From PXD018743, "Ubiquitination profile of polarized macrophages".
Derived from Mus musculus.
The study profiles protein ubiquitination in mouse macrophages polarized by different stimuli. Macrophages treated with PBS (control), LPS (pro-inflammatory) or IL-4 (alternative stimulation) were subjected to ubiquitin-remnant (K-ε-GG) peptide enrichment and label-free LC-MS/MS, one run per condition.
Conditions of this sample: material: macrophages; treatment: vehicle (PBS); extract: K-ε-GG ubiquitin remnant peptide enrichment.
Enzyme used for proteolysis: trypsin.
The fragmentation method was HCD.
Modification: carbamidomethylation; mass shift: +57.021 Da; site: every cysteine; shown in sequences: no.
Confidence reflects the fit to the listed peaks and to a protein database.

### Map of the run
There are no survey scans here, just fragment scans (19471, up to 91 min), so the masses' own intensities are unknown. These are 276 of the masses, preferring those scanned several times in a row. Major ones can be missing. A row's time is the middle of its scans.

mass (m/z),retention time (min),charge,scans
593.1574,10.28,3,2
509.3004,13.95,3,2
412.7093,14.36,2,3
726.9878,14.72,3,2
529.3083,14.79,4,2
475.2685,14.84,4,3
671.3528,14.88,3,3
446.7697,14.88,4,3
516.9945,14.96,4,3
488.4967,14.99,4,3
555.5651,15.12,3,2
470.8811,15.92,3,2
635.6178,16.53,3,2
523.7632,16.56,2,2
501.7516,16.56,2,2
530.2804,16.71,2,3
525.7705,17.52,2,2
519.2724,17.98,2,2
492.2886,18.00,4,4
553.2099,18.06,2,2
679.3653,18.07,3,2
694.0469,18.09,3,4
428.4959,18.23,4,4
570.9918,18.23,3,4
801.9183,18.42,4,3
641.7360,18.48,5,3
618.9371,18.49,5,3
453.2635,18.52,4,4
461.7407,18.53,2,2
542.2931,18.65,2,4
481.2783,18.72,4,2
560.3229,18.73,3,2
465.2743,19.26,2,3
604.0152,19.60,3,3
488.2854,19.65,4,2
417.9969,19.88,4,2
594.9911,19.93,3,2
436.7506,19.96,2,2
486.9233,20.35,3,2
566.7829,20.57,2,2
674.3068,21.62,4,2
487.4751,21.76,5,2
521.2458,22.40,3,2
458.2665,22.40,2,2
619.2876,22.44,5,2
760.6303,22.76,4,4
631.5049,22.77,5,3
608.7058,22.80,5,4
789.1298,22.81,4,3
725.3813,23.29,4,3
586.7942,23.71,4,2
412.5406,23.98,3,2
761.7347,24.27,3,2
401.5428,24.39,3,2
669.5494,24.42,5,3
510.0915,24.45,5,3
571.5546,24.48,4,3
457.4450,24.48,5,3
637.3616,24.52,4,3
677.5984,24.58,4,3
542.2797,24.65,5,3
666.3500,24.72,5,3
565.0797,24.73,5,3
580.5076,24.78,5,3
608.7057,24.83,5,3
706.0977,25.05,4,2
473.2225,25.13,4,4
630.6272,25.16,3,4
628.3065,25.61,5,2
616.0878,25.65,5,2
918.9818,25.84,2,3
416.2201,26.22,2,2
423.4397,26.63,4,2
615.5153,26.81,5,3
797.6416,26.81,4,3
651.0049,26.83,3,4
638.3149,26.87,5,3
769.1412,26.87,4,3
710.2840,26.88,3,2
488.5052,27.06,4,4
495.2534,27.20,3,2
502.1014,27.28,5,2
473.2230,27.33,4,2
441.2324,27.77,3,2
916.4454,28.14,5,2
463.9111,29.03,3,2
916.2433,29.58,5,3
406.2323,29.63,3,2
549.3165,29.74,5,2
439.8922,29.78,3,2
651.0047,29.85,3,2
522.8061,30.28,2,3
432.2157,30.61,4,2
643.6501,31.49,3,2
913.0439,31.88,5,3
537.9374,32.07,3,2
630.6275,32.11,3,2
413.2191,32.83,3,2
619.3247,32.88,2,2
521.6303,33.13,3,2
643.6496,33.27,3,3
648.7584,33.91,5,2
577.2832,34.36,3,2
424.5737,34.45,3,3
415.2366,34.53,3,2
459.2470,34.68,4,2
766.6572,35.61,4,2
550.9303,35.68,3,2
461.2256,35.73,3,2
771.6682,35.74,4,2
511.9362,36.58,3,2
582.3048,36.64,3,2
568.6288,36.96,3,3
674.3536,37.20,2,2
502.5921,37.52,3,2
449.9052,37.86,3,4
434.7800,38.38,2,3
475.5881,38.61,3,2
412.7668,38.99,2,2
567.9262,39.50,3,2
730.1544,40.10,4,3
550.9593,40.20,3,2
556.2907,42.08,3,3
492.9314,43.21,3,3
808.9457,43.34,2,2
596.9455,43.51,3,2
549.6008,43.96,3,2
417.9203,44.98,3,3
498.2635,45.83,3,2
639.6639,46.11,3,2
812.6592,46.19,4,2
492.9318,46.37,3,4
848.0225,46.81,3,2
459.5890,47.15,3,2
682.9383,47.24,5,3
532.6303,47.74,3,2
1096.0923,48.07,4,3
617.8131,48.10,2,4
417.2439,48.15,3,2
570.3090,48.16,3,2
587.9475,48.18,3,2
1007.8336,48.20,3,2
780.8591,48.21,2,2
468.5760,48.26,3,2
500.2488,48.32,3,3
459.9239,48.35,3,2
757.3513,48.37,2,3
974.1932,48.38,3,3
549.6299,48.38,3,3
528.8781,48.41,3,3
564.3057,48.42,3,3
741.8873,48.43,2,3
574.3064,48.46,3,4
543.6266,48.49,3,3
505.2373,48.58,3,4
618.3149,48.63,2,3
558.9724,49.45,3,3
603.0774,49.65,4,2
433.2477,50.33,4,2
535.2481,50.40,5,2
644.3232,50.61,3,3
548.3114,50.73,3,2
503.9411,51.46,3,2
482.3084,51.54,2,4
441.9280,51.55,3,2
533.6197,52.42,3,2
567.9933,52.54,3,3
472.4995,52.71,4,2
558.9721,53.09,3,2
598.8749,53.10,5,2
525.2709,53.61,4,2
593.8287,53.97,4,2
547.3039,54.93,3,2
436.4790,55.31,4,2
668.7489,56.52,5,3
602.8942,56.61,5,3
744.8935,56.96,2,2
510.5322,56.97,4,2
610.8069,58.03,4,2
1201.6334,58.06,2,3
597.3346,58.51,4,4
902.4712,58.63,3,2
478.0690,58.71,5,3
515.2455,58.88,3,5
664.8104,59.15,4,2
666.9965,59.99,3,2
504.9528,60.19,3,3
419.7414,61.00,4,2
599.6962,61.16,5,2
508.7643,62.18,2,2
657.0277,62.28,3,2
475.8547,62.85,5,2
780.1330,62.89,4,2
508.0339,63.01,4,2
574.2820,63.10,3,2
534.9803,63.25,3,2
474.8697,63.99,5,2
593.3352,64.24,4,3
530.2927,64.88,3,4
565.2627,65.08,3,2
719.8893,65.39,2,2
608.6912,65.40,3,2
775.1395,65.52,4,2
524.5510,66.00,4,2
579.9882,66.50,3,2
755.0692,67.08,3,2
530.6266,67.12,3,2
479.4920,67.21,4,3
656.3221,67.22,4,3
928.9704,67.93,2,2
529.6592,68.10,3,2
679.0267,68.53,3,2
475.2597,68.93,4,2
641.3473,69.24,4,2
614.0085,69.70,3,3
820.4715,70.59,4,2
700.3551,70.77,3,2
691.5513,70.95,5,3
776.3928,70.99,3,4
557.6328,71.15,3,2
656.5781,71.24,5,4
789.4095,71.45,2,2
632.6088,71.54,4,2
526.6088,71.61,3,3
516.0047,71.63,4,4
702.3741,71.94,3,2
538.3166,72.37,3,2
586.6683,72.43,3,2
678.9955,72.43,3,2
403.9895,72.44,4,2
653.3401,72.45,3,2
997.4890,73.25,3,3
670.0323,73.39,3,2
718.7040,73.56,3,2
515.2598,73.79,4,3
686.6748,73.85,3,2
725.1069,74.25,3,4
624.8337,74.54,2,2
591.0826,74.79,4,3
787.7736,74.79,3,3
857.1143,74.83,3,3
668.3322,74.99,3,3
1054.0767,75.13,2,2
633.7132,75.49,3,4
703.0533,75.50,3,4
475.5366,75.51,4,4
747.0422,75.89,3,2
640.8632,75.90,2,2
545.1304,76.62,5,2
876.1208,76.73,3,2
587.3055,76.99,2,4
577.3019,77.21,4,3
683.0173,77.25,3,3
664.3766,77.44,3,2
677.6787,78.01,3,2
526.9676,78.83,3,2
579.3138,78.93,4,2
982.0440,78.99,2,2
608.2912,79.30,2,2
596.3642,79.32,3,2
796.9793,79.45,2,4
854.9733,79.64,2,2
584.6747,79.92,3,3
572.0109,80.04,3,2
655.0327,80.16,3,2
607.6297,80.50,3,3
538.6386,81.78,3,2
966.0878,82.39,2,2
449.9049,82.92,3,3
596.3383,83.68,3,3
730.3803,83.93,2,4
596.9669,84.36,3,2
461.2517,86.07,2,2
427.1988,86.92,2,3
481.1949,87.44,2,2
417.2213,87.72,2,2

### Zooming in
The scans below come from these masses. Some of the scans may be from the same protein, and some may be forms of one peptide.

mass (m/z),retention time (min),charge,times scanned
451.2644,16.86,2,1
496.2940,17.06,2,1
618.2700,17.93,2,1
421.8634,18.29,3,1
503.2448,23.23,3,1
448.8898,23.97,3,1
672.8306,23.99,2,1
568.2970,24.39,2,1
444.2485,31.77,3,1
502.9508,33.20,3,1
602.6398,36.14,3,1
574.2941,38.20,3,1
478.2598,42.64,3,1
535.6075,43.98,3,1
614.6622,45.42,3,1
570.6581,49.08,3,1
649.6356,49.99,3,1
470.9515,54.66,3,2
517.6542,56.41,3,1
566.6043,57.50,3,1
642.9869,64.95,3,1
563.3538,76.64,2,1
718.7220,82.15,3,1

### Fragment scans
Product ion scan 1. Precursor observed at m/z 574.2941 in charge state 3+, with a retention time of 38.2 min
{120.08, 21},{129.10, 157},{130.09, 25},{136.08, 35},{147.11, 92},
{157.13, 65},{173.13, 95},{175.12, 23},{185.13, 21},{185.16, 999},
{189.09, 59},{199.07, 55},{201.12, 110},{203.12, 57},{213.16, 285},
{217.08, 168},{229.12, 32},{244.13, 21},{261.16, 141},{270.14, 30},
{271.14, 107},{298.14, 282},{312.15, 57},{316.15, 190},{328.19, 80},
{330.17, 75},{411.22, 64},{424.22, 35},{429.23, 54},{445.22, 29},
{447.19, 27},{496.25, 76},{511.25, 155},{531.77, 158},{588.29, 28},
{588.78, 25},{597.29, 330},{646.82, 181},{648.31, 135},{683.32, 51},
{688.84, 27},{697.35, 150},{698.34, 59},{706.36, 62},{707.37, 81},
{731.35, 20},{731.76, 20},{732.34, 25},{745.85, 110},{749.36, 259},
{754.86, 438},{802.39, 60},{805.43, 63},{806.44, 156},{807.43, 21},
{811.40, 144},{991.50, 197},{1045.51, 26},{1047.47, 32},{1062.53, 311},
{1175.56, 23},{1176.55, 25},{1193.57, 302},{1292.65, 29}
Putative peptide: VLDTVMAK(+114.04)THSYNK
Est. probability: 99%
Also possible: none in contention
Source protein: Protein mono-ADP-ribosyltransferase PARP14 (Parp14, Q2EMV9)
Annotated peaks: y1-H2O (129.10) | y1-NH3 (130.09) | imm Y (136.08) | y1 (147.11) | int TV-CO (173.13) | a2 (185.16) | int DT-CO (189.09) | int DT-H2O (199.07) | int TV (201.12) | b2 (213.16) | int DT (217.08) | int LD (229.12) | y2-NH3 (244.13) | y2 (261.16) | int LDT-H2O (312.15) | y5-NH3++ (316.15) | b3 (328.19) | int LDT (330.17) | b4-H2O (411.22) | y3 (424.22) | b4 (429.23) | int MAK(+114.04) (445.22) | int DTVM (447.19) | y7++ (496.25) | y4 (511.25) | y8++ (531.77) | y9-NH3++ (588.78) | y9++ (597.29) | y10++ (646.82) | y5 (648.31) | y11-NH3++ (688.84) | y11++ (697.35) | y6-H2O (731.35) | y12-H2O++ (745.85) | y6 (749.36) | y12++ (754.86) | y13-H2O++ (802.39) | y13++ (811.40) | y7 (991.50) | y8-NH3 (1045.51) | y8 (1062.53) | y9-H2O (1175.56) | y9-NH3 (1176.55) | y9 (1193.57) | y10 (1292.65)

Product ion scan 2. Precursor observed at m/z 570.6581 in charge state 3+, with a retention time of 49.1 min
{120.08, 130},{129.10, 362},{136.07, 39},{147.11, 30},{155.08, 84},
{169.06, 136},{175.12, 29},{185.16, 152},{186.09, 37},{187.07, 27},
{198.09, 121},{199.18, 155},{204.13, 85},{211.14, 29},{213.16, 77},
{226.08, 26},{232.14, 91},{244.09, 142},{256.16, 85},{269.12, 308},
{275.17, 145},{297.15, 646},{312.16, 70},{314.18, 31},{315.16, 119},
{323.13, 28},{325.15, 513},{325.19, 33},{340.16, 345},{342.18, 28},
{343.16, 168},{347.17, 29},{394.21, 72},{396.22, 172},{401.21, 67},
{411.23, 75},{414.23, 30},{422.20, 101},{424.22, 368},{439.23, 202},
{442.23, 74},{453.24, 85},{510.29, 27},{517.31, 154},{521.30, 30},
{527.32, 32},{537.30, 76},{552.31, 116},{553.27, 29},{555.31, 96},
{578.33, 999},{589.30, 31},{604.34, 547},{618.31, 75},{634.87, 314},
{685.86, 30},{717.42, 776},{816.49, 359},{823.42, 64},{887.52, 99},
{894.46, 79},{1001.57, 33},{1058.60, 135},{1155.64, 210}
Putative peptide: EGGVVLPGNAVISK(+114.04)AGK
Est. probability: 99%
Also possible: none in contention
Source protein: Protein mono-ADP-ribosyltransferase PARP14 (Parp14, Q2EMV9)
Annotated peaks: y1-H2O (129.10) | y1 (147.11) | int PG (155.08) | b2-H2O (169.06) | int VL-CO (185.16) | int NA (186.09) | b2 (187.07) | y2 (204.13) | int LP (211.14) | int VL (213.16) | b3-H2O (226.08) | b3 (244.09) | int GVV (256.16) | int PGN (269.12) | y3 (275.17) | int K(+114.04)A (314.18) | a4 (315.16) | b4-H2O (325.15) | int PGNA (340.16) | int GNAV (342.18) | b4 (343.16) | int SK(+114.04)A (401.21) | a5 (414.23) | b5-H2O (424.22) | int PGNAV (439.23) | b5 (442.23) | y4 (517.31) | a6 (527.32) | b6-H2O (537.30) | int PGNAVI (552.31) | b6 (555.31) | y11++ (578.33) | y5 (604.34) | y12++ (634.87) | y6 (717.42) | y7 (816.49) | b9 (823.42) | y8 (887.52) | b10 (894.46) | y9 (1001.57) | y10 (1058.60) | y11 (1155.64)

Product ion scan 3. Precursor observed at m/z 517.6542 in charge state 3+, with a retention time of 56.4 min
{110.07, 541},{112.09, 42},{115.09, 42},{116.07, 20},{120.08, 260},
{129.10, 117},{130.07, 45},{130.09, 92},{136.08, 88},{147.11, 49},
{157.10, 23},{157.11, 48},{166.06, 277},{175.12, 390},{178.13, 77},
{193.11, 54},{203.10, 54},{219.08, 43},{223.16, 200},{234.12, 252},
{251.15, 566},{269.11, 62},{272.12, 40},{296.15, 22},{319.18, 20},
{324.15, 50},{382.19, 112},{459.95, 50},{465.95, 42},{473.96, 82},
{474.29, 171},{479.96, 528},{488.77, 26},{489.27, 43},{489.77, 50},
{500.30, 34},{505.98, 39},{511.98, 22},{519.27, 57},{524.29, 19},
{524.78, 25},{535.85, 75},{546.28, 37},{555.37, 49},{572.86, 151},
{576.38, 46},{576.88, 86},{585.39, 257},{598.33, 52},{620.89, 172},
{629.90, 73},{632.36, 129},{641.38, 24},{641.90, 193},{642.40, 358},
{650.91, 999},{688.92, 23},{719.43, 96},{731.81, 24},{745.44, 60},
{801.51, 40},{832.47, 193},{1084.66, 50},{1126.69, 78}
Putative peptide: LHMVLRPFLLRR
Est. probability: 99%
Also possible: none in contention
Source protein: SWI/SNF-related matrix-associated actin-dependent regulator of chromatin subfamily A member 5 (Smarca5, Q91ZW3)
Annotated peaks: imm H (110.07) | imm R-NH3 (112.09) | imm F (120.08) | y1-H2O (157.11) | y1 (175.12) | a2 (223.16) | b2 (251.15) | int HM (269.11) | b3 (382.19) | y11+++ (479.96) | b8-NH3++ (489.27) | b8-NH3++ iso1 (489.77) | int MVLR (500.30) | parent-NH3+++ (511.98) | y8++ (535.85) | y9-NH3++ (576.88) | y9++ (585.39) | y10-NH3++ (642.40) | y10++ (650.91) | b11++ (688.92) | y11++ (719.43) | y6 (801.51)

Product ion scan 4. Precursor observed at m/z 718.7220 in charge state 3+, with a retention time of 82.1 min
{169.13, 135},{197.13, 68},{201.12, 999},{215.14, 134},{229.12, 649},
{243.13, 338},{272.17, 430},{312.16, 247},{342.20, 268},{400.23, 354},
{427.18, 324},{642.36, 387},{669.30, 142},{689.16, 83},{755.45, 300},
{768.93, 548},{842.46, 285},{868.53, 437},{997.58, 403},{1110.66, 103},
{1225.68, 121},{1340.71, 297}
Putative peptide: DLIEFPVDDLELLK(+114.04)QPR
Est. probability: 99%
Also possible: none in contention
Source protein: Dedicator of cytokinesis protein 6 (Dock6, Q8VDR9)
Annotated peaks: int PV-CO (169.13) | int PV (197.13) | a2 (201.12) | int IE-CO (215.14) | b2 (229.12) | int IE (243.13) | y2 (272.17) | int PVD (312.16) | b3 (342.20) | y3 (400.23) | int PVDD (427.18) | y4 (642.36) | int PVDDLE (669.30) | y5 (755.45) | y12++ (768.93) | y13++ (842.46) | y6 (868.53) | y7 (997.58) | y8 (1110.66) | y9 (1225.68) | y10 (1340.71)

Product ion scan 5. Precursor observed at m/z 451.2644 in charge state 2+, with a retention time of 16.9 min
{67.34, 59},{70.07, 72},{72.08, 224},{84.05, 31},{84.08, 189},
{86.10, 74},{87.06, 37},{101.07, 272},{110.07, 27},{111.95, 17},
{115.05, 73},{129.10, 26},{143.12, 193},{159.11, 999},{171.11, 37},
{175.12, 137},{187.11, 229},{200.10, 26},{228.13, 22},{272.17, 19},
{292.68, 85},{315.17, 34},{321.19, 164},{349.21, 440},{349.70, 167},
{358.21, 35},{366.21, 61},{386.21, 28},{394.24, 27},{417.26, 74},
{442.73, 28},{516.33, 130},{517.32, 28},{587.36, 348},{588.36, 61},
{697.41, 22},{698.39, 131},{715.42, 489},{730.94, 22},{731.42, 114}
Putative peptide: SVQAVK(+114.04)R
Est. probability: 99%
Also possible: none in contention
Source protein: Protein mono-ADP-ribosyltransferase PARP14 (Parp14, Q2EMV9)
Annotated peaks: imm V (72.08) | imm Q-NH3 (84.05) | imm Q (101.07) | int AV-CO (143.12) | a2 (159.11) | int AV (171.11) | y1 (175.12) | b2 (187.11) | int QA (200.10) | int VQ (228.13) | b3 (315.17) | y5-NH3++ (349.70) | y5++ (358.21) | b4 (386.21) | y2 (417.26) | y3 (516.33) | y4 (587.36) | y5-NH3 (698.39) | y5 (715.42)

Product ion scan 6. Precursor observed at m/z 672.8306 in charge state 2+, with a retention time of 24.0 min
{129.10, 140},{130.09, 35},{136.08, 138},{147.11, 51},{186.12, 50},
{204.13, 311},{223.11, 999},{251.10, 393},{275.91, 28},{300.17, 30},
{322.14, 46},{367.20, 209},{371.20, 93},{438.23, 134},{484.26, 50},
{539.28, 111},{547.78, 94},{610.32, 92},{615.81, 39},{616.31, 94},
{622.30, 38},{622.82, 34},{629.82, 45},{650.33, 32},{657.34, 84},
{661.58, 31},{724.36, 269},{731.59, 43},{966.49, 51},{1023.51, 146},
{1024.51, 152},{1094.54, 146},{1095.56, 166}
Putative peptide: SYAGK(+114.04)NATAYGK
Est. probability: 99%
Also possible: none in contention
Source protein: Protein mono-ADP-ribosyltransferase PARP14 (Parp14, Q2EMV9)
Annotated peaks: y1-H2O (129.10) | y1-NH3 (130.09) | imm Y (136.08) | y1 (147.11) | y2-H2O (186.12) | y2 (204.13) | a2 (223.11) | b2 (251.10) | int GK(+114.04) (300.17) | b3 (322.14) | y3 (367.20) | int AGK(+114.04) (371.20) | y4 (438.23) | y5 (539.28) | y10++ (547.78) | y6 (610.32) | y7 (724.36) | y8 (966.49) | y9 (1023.51) | y9 iso1 (1024.51) | y10 (1094.54)

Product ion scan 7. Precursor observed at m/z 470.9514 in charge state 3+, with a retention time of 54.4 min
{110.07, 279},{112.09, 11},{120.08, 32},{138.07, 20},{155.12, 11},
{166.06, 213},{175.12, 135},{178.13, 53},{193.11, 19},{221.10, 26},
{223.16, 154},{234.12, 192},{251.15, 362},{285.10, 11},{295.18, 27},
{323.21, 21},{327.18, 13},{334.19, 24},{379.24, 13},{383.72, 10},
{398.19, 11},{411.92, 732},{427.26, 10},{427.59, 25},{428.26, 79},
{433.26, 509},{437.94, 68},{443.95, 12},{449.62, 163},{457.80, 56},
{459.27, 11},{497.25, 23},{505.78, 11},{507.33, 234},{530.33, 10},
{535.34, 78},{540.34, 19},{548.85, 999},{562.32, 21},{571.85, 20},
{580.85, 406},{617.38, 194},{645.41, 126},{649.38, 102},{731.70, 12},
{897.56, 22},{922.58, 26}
Against scan 3, this peptide measures about 140.11 Da lighter. Recurring here: scan 3's b2 and y1. Shifted by that mass, divided by the ion's charge: scan 3's y10++ to 580.85 (y9++ here), y11++ to 649.38 (y10++ here), y11+++ to 433.26 (y10+++ here).
Putative peptide: LHM(+15.99)VLRPFLLR
Est. probability: 99%
Also possible: none in contention
Source protein: SWI/SNF-related matrix-associated actin-dependent regulator of chromatin subfamily A member 5 (Smarca5, Q91ZW3)
Annotated peaks: imm H (110.07) | imm R-NH3 (112.09) | imm F (120.08) | y1 (175.12) | a2 (223.16) | b2 (251.15) | y5++ (323.21) | b3-CH4SO (334.19) | b6++ (383.72) | b3 (398.19) | y10+++ (433.26) | parent-CH4SO+++ (449.62) | y7++ (457.80) | b4 (497.25) | b8++ (505.78) | y8++ (507.33) | y9-CH4SO++ (548.85) | b9++ (562.32) | y9++ (580.85) | y10-CH4SO++ (617.38) | y5 (645.41) | y10++ (649.38) | y7-NH3 (897.56)

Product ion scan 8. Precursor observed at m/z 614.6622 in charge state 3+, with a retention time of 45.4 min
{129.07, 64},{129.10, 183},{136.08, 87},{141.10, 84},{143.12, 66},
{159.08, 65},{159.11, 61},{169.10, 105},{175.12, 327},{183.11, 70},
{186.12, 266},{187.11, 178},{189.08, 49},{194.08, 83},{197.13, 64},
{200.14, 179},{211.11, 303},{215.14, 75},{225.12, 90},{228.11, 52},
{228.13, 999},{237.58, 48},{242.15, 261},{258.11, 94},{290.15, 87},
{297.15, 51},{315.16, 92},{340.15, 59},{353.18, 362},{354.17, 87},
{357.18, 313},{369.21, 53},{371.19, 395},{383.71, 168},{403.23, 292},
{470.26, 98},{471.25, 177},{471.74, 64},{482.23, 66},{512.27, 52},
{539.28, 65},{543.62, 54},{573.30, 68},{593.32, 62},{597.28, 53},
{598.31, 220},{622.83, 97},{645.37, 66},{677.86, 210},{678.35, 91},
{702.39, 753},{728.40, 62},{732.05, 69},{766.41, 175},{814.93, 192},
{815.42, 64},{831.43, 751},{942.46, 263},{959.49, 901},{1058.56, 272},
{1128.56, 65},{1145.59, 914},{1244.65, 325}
Putative peptide: VQELQVSVQEGK(+114.04)LDR
Est. probability: 99%
Also possible: none in contention
Source protein: Caspase recruitment domain-containing protein 9 (Card9, A2AIV8)
Annotated peaks: int VS-CO (159.11) | int VS-H2O (169.10) | y1 (175.12) | int VS (187.11) | a2 (200.14) | b2-NH3 (211.11) | b2 (228.13) | int LQ (242.15) | int QE (258.11) | y2 (290.15) | int QVS-H2O (297.15) | int QVS (315.16) | b3-NH3 (340.15) | int QEL-H2O (353.18) | b3 (357.18) | int QEL (371.19) | y3 (403.23) | b4 (470.26) | y7-H2O++ (471.25) | y7-NH3++ (471.74) | y9++ (573.30) | b5 (598.31) | y10++ (622.83) | y4 (645.37) | y11-H2O++ (677.86) | y11-NH3++ (678.35) | y5 (702.39) | b7-H2O (766.41) | y6 (831.43) | y7-NH3 (942.46) | y7 (959.49) | y8 (1058.56) | y9-NH3 (1128.56) | y9 (1145.59) | y10 (1244.65)

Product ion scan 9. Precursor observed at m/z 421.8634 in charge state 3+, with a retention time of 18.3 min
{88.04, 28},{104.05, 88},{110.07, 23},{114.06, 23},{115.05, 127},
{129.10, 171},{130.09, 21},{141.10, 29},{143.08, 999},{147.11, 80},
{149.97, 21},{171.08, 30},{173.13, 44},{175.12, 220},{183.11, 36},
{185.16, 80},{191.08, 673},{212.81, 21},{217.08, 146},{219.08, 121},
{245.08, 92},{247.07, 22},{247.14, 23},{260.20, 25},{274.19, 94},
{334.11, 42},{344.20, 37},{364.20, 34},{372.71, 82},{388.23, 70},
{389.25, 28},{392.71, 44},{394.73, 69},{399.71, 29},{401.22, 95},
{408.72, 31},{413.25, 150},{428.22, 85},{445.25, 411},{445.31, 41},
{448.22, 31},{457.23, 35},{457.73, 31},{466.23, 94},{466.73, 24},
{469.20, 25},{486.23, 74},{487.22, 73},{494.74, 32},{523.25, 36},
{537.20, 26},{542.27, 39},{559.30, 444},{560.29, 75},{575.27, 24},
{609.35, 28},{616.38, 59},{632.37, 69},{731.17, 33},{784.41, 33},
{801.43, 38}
Putative peptide: SMDEK(+114.04)NGNVR
Est. probability: 99%
Also possible: none in contention
Source protein: Protein mono-ADP-ribosyltransferase PARP14 (Parp14, Q2EMV9)
Annotated peaks: imm D (88.04) | imm M (104.05) | y1 (175.12) | a2 (191.08) | int DE-CO (217.08) | b2 (219.08) | int DE (245.08) | int MD (247.07) | y2 (274.19) | b3 (334.11) | y3 (388.23) | y6-NH3++ (392.71) | y6++ (401.22) | y4-NH3 (428.22) | y4 (445.25) | y7-NH3++ (457.23) | int EK(+114.04)N (486.23) | int DEK(+114.04) (487.22) | y8++ (523.25) | y5-NH3 (542.27) | y5 (559.30) | y6-NH3 (784.41) | y6 (801.43)

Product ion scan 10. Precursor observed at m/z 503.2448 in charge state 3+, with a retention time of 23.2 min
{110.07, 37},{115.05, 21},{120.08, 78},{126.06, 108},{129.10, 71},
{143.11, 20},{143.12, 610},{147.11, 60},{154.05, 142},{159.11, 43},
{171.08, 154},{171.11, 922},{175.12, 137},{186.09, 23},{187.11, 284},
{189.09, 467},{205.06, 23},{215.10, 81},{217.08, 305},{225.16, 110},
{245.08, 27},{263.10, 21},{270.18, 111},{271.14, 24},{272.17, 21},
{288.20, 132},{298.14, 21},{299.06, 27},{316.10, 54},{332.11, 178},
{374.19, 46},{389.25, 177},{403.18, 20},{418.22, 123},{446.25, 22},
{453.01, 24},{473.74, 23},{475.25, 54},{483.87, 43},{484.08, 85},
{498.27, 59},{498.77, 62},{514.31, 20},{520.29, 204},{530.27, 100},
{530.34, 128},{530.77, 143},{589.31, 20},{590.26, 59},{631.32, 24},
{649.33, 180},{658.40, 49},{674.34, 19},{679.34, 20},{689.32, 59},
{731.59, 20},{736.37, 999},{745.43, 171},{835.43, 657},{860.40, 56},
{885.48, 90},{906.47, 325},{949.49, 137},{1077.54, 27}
Putative peptide: SEDVQGM(+15.99)SQK(+114.04)IR
Est. probability: 99%
Also possible: none in contention
Source protein: Protein mono-ADP-ribosyltransferase PARP14 (Parp14, Q2EMV9)
Annotated peaks: y1 (175.12) | a2 (189.09) | b2 (217.08) | y2 (288.20) | b3 (332.11) | y7++ (475.25) | y8-H2O++ (530.27) | y3 (530.34) | y4 (658.40) | y5 (745.43) | y7-CH4SO (885.48) | y7 (949.49) | y8 (1077.54)

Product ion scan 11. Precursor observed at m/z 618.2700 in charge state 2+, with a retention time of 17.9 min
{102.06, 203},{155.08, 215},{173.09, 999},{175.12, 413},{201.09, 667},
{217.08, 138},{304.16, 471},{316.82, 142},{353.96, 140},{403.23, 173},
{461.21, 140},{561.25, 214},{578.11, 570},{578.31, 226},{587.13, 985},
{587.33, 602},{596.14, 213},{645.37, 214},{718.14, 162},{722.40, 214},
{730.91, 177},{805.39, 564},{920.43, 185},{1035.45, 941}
Putative peptide: AEDDCK(+114.04)VER
Est. probability: 99%
Also possible: none in contention
Source protein: Caspase recruitment domain-containing protein 9 (Card9, A2AIV8)
Annotated peaks: imm E (102.06) | a2 (173.09) | y1 (175.12) | b2 (201.09) | y2 (304.16) | y3 (403.23) | y4 (645.37) | y5 (805.39) | y6 (920.43) | y7 (1035.45)

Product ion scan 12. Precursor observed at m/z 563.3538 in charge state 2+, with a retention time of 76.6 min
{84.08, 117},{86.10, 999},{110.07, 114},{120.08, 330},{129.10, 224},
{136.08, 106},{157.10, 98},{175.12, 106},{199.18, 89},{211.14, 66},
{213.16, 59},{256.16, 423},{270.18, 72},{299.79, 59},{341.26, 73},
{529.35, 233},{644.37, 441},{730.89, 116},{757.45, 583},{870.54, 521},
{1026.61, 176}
Putative peptide: VGVLLDILQR
Est. probability: 99%
Also possible: none in contention
Source protein: Caspase recruitment domain-containing protein 9 (Card9, A2AIV8)
Annotated peaks: imm L/I (86.10) | a2 (129.10) | b2 (157.10) | y1 (175.12) | int VL (213.16) | b3 (256.16) | int GVL (270.18) | y4 (529.35) | y5 (644.37) | y6 (757.45) | y7 (870.54) | y9 (1026.61)

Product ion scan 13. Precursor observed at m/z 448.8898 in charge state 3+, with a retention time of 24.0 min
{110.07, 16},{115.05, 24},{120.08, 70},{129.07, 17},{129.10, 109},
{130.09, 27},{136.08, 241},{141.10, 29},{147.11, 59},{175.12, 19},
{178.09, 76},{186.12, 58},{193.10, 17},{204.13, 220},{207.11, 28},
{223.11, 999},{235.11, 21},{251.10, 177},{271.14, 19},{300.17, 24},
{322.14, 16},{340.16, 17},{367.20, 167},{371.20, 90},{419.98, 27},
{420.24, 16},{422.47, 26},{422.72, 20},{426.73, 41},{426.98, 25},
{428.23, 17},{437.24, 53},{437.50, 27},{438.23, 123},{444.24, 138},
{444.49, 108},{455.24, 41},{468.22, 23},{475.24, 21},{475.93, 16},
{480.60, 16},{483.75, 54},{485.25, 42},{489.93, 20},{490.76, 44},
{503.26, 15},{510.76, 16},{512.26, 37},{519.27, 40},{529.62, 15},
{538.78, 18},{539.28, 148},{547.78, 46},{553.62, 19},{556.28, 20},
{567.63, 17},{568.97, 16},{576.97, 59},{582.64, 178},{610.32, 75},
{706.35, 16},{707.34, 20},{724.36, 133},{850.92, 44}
The same neutral mass as scan 6, in a different charge state and at about the same time. Recurring here: scan 6's y1, y2, y3, y4, y5, y6, y7 and y10++.
Putative peptide: SYAGK(+114.04)NATAYGK
Est. probability: 99%
Also possible: none in contention
Source protein: Protein mono-ADP-ribosyltransferase PARP14 (Parp14, Q2EMV9)
Annotated peaks: int AG (129.07) | y1-H2O (129.10) | y1-NH3 (130.09) | imm Y (136.08) | y1 (147.11) | y2-H2O (186.12) | y2 (204.13) | int YA-CO (207.11) | a2 (223.11) | int YA (235.11) | b2 (251.10) | int GK(+114.04) (300.17) | b3 (322.14) | y3 (367.20) | int AGK(+114.04) (371.20) | y4 (438.23) | y8-NH3++ (475.24) | y8++ (483.75) | int AGK(+114.04)N (485.25) | y9-H2O++ (503.26) | y9++ (512.26) | y10-H2O++ (538.78) | y5 (539.28) | y10++ (547.78) | y6 (610.32) | y7-H2O (706.35) | y7-NH3 (707.34) | y7 (724.36)

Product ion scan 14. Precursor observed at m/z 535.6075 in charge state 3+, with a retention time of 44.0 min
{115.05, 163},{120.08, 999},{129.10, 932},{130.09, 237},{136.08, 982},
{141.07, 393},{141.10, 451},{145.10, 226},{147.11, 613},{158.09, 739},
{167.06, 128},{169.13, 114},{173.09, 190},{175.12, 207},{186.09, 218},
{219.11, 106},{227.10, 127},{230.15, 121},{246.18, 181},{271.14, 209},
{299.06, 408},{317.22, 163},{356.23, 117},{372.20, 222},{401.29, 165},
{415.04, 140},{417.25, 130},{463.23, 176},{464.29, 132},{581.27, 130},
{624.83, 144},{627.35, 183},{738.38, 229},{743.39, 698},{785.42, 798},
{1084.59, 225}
Putative peptide: NATAYGK(+114.04)GTYFAVK
Est. probability: 99%
Also possible: none in contention
Source protein: Protein mono-ADP-ribosyltransferase PARP14 (Parp14, Q2EMV9)
Annotated peaks: imm F (120.08) | y1-H2O (129.10) | y1-NH3 (130.09) | imm Y (136.08) | int AT-CO (145.10) | y1 (147.11) | a2 (158.09) | int AT (173.09) | b2 (186.09) | int FA (219.11) | y2 (246.18) | y3 (317.22) | int YGK(+114.04) (463.23) | y4 (464.29) | y5 (627.35) | y7 (785.42)

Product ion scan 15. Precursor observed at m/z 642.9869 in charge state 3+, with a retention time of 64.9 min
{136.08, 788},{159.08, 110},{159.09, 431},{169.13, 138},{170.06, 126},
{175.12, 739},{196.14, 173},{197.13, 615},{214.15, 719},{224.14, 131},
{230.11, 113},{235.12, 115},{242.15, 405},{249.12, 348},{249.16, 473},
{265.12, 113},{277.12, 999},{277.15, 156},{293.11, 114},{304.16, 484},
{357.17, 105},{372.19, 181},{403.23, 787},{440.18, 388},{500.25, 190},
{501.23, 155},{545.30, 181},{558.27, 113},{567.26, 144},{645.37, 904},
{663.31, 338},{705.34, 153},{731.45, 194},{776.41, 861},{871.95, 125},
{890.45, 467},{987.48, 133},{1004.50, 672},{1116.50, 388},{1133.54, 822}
Putative peptide: QLFEYLENNMK(+114.04)VER
Est. probability: 99%
Also possible: none in contention
Source protein: Protein mono-ADP-ribosyltransferase PARP14 (Parp14, Q2EMV9)
Annotated peaks: imm Y (136.08) | y1 (175.12) | a2 (214.15) | b2-H2O (224.14) | b2 (242.15) | int FE-CO (249.12) | int YL-CO (249.16) | int EY-CO (265.12) | int FE (277.12) | int YL (277.15) | int EY (293.11) | y2 (304.16) | b3-NH3 (372.19) | y3 (403.23) | int FEY (440.18) | b4-H2O (500.25) | b4-NH3 (501.23) | y8-H2O++ (558.27) | y8++ (567.26) | y4 (645.37) | b5-H2O (663.31) | y10++ (705.34) | y5 (776.41) | y6 (890.45) | y7-NH3 (987.48) | y7 (1004.50) | y8-NH3 (1116.50) | y8 (1133.54)

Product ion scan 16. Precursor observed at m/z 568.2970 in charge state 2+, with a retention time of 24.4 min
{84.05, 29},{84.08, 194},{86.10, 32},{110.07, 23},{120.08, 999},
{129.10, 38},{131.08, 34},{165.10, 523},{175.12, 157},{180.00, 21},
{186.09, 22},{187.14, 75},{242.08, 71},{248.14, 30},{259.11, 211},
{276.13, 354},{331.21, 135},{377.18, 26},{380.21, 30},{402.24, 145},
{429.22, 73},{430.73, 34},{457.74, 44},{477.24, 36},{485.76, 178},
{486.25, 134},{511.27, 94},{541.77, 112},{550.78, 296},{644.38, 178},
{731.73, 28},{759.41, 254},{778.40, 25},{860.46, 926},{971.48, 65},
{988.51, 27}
Putative peptide: FQTDK(+114.04)AGVR
Est. probability: 99%
Also possible: none in contention
Source protein: Protein mono-ADP-ribosyltransferase PARP14 (Parp14, Q2EMV9)
Annotated peaks: imm Q-NH3 (84.05) | imm F (120.08) | y1 (175.12) | a2 (248.14) | b2-NH3 (259.11) | b2 (276.13) | y3 (331.21) | b3 (377.18) | y6++ (380.21) | y4 (402.24) | y7++ (430.73) | y8-H2O++ (485.76) | y8-NH3++ (486.25) | y5 (644.38) | y6 (759.41) | y7 (860.46) | y8-NH3 (971.48) | y8 (988.51)

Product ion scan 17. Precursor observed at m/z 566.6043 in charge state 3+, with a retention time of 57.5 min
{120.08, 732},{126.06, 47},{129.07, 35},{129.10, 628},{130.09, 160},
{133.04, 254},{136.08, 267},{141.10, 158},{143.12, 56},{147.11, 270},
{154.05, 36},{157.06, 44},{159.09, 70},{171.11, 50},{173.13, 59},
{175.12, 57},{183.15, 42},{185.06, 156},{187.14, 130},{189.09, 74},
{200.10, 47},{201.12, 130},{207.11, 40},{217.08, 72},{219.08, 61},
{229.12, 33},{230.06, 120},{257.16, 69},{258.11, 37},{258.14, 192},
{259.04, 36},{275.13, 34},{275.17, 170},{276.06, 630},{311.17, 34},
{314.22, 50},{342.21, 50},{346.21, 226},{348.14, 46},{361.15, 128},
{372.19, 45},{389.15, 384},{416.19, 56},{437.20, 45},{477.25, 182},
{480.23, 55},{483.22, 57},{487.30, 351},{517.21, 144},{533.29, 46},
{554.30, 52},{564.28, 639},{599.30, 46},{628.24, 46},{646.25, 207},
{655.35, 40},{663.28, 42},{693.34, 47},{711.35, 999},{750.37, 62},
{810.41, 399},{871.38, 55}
Putative peptide: CDIQEK(+114.04)VFSMAQK
Est. probability: 99%
Also possible: none in contention
Source protein: Protein mono-ADP-ribosyltransferase PARP14 (Parp14, Q2EMV9)
Annotated peaks: imm F (120.08) | y1-H2O (129.10) | y1-NH3 (130.09) | a1 (133.04) | y1 (147.11) | int AQ (200.10) | int DI-CO (201.12) | int SM (219.08) | int DI (229.12) | y2-H2O (257.16) | int QE (258.11) | y2-NH3 (258.14) | y2 (275.17) | b2 (276.06) | int K(+114.04)V-CO (314.22) | int K(+114.04)V (342.21) | y3 (346.21) | a3 (361.15) | int EK(+114.04) (372.19) | b3 (389.15) | y4 (477.25) | b4 (517.21) | y5 (564.28) | b5-H2O (628.24) | b5 (646.25) | y6-H2O (693.34) | y6 (711.35) | y7 (810.41)

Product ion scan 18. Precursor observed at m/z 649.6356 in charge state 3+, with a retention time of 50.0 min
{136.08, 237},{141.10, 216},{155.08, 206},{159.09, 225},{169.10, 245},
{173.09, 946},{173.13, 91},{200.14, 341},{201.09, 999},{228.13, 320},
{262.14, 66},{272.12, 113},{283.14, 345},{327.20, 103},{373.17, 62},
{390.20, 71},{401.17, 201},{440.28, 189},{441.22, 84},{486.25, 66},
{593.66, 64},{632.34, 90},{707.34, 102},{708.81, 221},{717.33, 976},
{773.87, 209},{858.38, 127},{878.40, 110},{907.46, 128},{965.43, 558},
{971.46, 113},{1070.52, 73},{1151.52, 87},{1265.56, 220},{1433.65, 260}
Putative peptide: AEAEIPANWSDMK(+114.04)QDK
Est. probability: 99%
Also possible: none in contention
Source protein: Protein mono-ADP-ribosyltransferase PARP14 (Parp14, Q2EMV9)
Annotated peaks: int PA-CO (141.10) | imm W (159.09) | int PA (169.10) | a2 (173.09) | b2 (201.09) | y2 (262.14) | b3 (272.12) | int PAN (283.14) | y3-NH3 (373.17) | y3 (390.20) | b4 (401.17) | y4 (632.34) | y11-NH3++ (708.81) | y11++ (717.33) | y12++ (773.87) | y6 (878.40) | y7 (965.43) | y8 (1151.52) | y9 (1265.56) | y11 (1433.65)

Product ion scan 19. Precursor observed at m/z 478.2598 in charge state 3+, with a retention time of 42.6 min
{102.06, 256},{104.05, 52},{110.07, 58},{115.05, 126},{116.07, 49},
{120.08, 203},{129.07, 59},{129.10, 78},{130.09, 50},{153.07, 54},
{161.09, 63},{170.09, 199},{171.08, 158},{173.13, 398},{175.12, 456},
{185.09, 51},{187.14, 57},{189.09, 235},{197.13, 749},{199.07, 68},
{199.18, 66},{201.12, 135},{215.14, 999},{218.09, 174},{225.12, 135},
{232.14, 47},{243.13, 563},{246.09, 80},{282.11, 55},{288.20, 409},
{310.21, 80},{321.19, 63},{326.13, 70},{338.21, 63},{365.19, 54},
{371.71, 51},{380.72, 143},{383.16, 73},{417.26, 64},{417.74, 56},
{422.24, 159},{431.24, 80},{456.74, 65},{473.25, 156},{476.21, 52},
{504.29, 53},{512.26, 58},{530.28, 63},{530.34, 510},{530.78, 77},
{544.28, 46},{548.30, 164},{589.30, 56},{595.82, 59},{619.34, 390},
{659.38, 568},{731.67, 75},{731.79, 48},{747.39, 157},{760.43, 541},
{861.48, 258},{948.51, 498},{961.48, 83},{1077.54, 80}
Putative peptide: ELIESTTEK(+114.04)LR
Est. probability: 99%
Also possible: none in contention
Source protein: Protein mono-ADP-ribosyltransferase PARP14 (Parp14, Q2EMV9)
Annotated peaks: a1 (102.06) | int ST-CO (161.09) | int ST-H2O (171.08) | y1 (175.12) | int ST (189.09) | a2 (215.14) | b2-H2O (225.12) | b2 (243.13) | y2 (288.20) | y4-H2O++ (321.19) | b3-H2O (338.21) | y5-H2O++ (371.71) | y5++ (380.72) | y6-H2O++ (422.24) | y6++ (431.24) | y8-H2O++ (530.28) | y3 (530.34) | y8-H2O++ iso1 (530.78) | y9++ (595.82) | y4 (659.38) | y5 (760.43) | y6 (861.48) | y7 (948.51)

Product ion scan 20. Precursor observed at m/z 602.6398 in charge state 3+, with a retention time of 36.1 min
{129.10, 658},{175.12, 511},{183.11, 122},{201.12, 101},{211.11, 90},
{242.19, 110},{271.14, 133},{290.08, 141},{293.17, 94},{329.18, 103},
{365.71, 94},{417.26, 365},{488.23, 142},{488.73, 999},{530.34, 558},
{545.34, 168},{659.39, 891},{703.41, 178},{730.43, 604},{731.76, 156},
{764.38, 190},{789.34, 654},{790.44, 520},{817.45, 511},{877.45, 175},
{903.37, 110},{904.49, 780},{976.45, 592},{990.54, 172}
Putative peptide: LKEECELSSAELK(+114.04)R
Est. probability: 98%
Also possible: none in contention
Source protein: Caspase recruitment domain-containing protein 9 (Card9, A2AIV8)
Annotated peaks: y1 (175.12) | int LS-H2O (183.11) | int LS (201.12) | b2 (242.19) | int EC (290.08) | y5++ (365.71) | y2 (417.26) | y3 (530.34) | y4 (659.39) | y5 (730.43) | b6 (789.34) | y6 (817.45) | y7 (904.49)

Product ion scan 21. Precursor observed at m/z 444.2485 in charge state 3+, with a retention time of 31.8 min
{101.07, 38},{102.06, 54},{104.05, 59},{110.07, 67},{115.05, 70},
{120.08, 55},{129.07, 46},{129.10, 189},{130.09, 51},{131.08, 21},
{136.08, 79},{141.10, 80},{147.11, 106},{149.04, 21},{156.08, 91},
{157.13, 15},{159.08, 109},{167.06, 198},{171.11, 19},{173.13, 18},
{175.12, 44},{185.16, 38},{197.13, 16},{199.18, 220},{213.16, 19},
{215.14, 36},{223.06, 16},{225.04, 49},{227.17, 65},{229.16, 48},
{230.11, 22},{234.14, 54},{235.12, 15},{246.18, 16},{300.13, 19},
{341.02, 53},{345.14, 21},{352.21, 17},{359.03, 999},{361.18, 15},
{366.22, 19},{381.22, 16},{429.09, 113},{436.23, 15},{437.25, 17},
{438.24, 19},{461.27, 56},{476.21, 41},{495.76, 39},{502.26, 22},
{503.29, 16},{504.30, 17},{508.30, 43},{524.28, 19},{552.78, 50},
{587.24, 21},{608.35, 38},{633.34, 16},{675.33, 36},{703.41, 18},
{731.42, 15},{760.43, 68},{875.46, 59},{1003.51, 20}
Putative peptide: LLTGADGK(+114.04)NLSK
Est. probability: 99%
Also possible: none in contention
Source protein: Kinetochore protein Nuf2 (Nuf2, Q99P69)
Annotated peaks: y1-H2O (129.10) | y1-NH3 (130.09) | y1 (147.11) | a2 (199.18) | b2 (227.17) | int TGA (230.11) | y2 (234.14) | int TGAD (345.14) | y5++ (352.21) | y7++ (438.24) | y4 (461.27) | y9++ (502.26) | y10++ (552.78) | y5 (703.41) | y6 (760.43) | y7 (875.46) | y9 (1003.51)

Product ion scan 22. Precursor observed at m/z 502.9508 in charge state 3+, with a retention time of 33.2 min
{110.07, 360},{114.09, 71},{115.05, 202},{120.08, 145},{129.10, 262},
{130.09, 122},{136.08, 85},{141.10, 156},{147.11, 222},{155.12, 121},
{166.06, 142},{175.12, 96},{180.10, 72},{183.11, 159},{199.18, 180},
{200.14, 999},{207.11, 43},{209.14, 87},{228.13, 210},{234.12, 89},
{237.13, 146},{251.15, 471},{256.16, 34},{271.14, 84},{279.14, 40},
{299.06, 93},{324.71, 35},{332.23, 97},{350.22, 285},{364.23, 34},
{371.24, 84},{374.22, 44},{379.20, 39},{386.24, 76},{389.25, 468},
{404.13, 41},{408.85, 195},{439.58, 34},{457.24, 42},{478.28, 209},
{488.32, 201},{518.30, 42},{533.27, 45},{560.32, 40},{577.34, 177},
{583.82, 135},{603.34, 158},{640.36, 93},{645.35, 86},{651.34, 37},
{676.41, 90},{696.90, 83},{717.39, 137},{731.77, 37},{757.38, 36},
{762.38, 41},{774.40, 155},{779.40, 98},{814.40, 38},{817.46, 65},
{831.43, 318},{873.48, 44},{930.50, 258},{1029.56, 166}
Putative peptide: NIIHVVGGNDVK(+114.04)K
Est. probability: 99%
Also possible: none in contention
Source protein: Protein mono-ADP-ribosyltransferase PARP14 (Parp14, Q2EMV9)
Annotated peaks: imm H (110.07) | int GG (115.05) | y1-H2O (129.10) | y1-NH3 (130.09) | y1 (147.11) | a2 (200.14) | int HV-CO (209.14) | b2 (228.13) | int HV (237.13) | int IH (251.15) | int VVG (256.16) | int IHV (350.22) | int IIH (364.23) | y2-H2O (371.24) | y6-NH3++ (379.20) | y2 (389.25) | y8-NH3++ (457.24) | b4 (478.28) | y3 (488.32) | b5-NH3 (560.32) | b5 (577.34) | y10++ (583.82) | y4 (603.34) | y11++ (640.36) | b6 (676.41) | y12++ (696.90) | y5 (717.39) | y6-NH3 (757.38) | y6 (774.40) | y7-NH3 (814.40) | y7 (831.43) | y8 (930.50) | y9 (1029.56)

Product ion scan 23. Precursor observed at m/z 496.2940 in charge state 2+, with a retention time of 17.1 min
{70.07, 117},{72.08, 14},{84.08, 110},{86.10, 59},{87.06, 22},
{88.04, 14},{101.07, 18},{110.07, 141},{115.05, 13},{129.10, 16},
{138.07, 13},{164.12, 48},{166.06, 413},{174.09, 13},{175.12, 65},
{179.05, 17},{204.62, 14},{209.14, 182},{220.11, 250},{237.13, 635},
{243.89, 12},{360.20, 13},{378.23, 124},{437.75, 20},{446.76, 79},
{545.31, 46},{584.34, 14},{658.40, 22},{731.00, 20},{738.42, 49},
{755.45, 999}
Putative peptide: VHPLQK(+114.04)R
Est. probability: 99%
Also possible: none in contention
Source protein: Protein mono-ADP-ribosyltransferase PARP14 (Parp14, Q2EMV9)
Annotated peaks: imm P (70.07) | imm V (72.08) | imm L/I (86.10) | imm Q (101.07) | imm H (110.07) | y1 (175.12) | a2 (209.14) | b2 (237.13) | y5++ (378.23) | y6++ (446.76) | y3 (545.31) | y4 (658.40) | y5-NH3 (738.42) | y5 (755.45)

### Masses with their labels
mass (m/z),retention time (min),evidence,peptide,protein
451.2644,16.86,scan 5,SVQAVK(+114.04)R,Parp14
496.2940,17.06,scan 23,VHPLQK(+114.04)R,Parp14
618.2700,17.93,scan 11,AEDDCK(+114.04)VER,Card9
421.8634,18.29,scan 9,SMDEK(+114.04)NGNVR,Parp14
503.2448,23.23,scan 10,SEDVQGM(+15.99)SQK(+114.04)IR,Parp14
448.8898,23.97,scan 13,SYAGK(+114.04)NATAYGK,Parp14
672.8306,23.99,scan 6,SYAGK(+114.04)NATAYGK,Parp14
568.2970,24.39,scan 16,FQTDK(+114.04)AGVR,Parp14
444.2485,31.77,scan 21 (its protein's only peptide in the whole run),LLTGADGK(+114.04)NLSK,Nuf2 (rests on one peptide)
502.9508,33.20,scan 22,NIIHVVGGNDVK(+114.04)K,Parp14
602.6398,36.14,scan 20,LKEECELSSAELK(+114.04)R,Card9
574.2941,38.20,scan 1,VLDTVMAK(+114.04)THSYNK,Parp14
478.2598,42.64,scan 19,ELIESTTEK(+114.04)LR,Parp14
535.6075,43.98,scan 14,NATAYGK(+114.04)GTYFAVK,Parp14
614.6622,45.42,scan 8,VQELQVSVQEGK(+114.04)LDR,Card9
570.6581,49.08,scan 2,EGGVVLPGNAVISK(+114.04)AGK,Parp14
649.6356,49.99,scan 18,AEAEIPANWSDMK(+114.04)QDK,Parp14
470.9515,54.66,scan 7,LHM(+15.99)VLRPFLLR,Smarca5
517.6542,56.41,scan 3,LHMVLRPFLLRR,Smarca5
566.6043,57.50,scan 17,CDIQEK(+114.04)VFSMAQK,Parp14
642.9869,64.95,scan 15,QLFEYLENNMK(+114.04)VER,Parp14
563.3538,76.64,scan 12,VGVLLDILQR,Card9
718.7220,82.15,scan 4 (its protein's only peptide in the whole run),DLIEFPVDDLELLK(+114.04)QPR,Dock6 (rests on one peptide)

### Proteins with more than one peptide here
- Scans 1, 2, 5, 6, 9, 10, 13, 14, 15, 16, 17, 18, 19, 22 and 23: 14 peptides of Protein mono-ADP-ribosyltransferase PARP14 (Parp14, Q2EMV9). These scans cover residues 278-291, 437-459, 520-532, 616-622, 658-671, 740-748, 866-882, 1308-1320, 1370-1376, 1617-1632, 1682-1691 and 1716-1734 of its 1817 residues.
- Scans 3 and 7: 2 peptides of SWI/SNF-related matrix-associated actin-dependent regulator of chromatin subfamily A member 5 (Smarca5, Q91ZW3). These scans cover residues 383-394 of its 1051 residues.
- Scans 8, 11, 12 and 20: 4 peptides of Caspase recruitment domain-containing protein 9 (Card9, A2AIV8). These scans cover residues 61-70, 164-177, 220-228 and 261-275 of its 536 residues.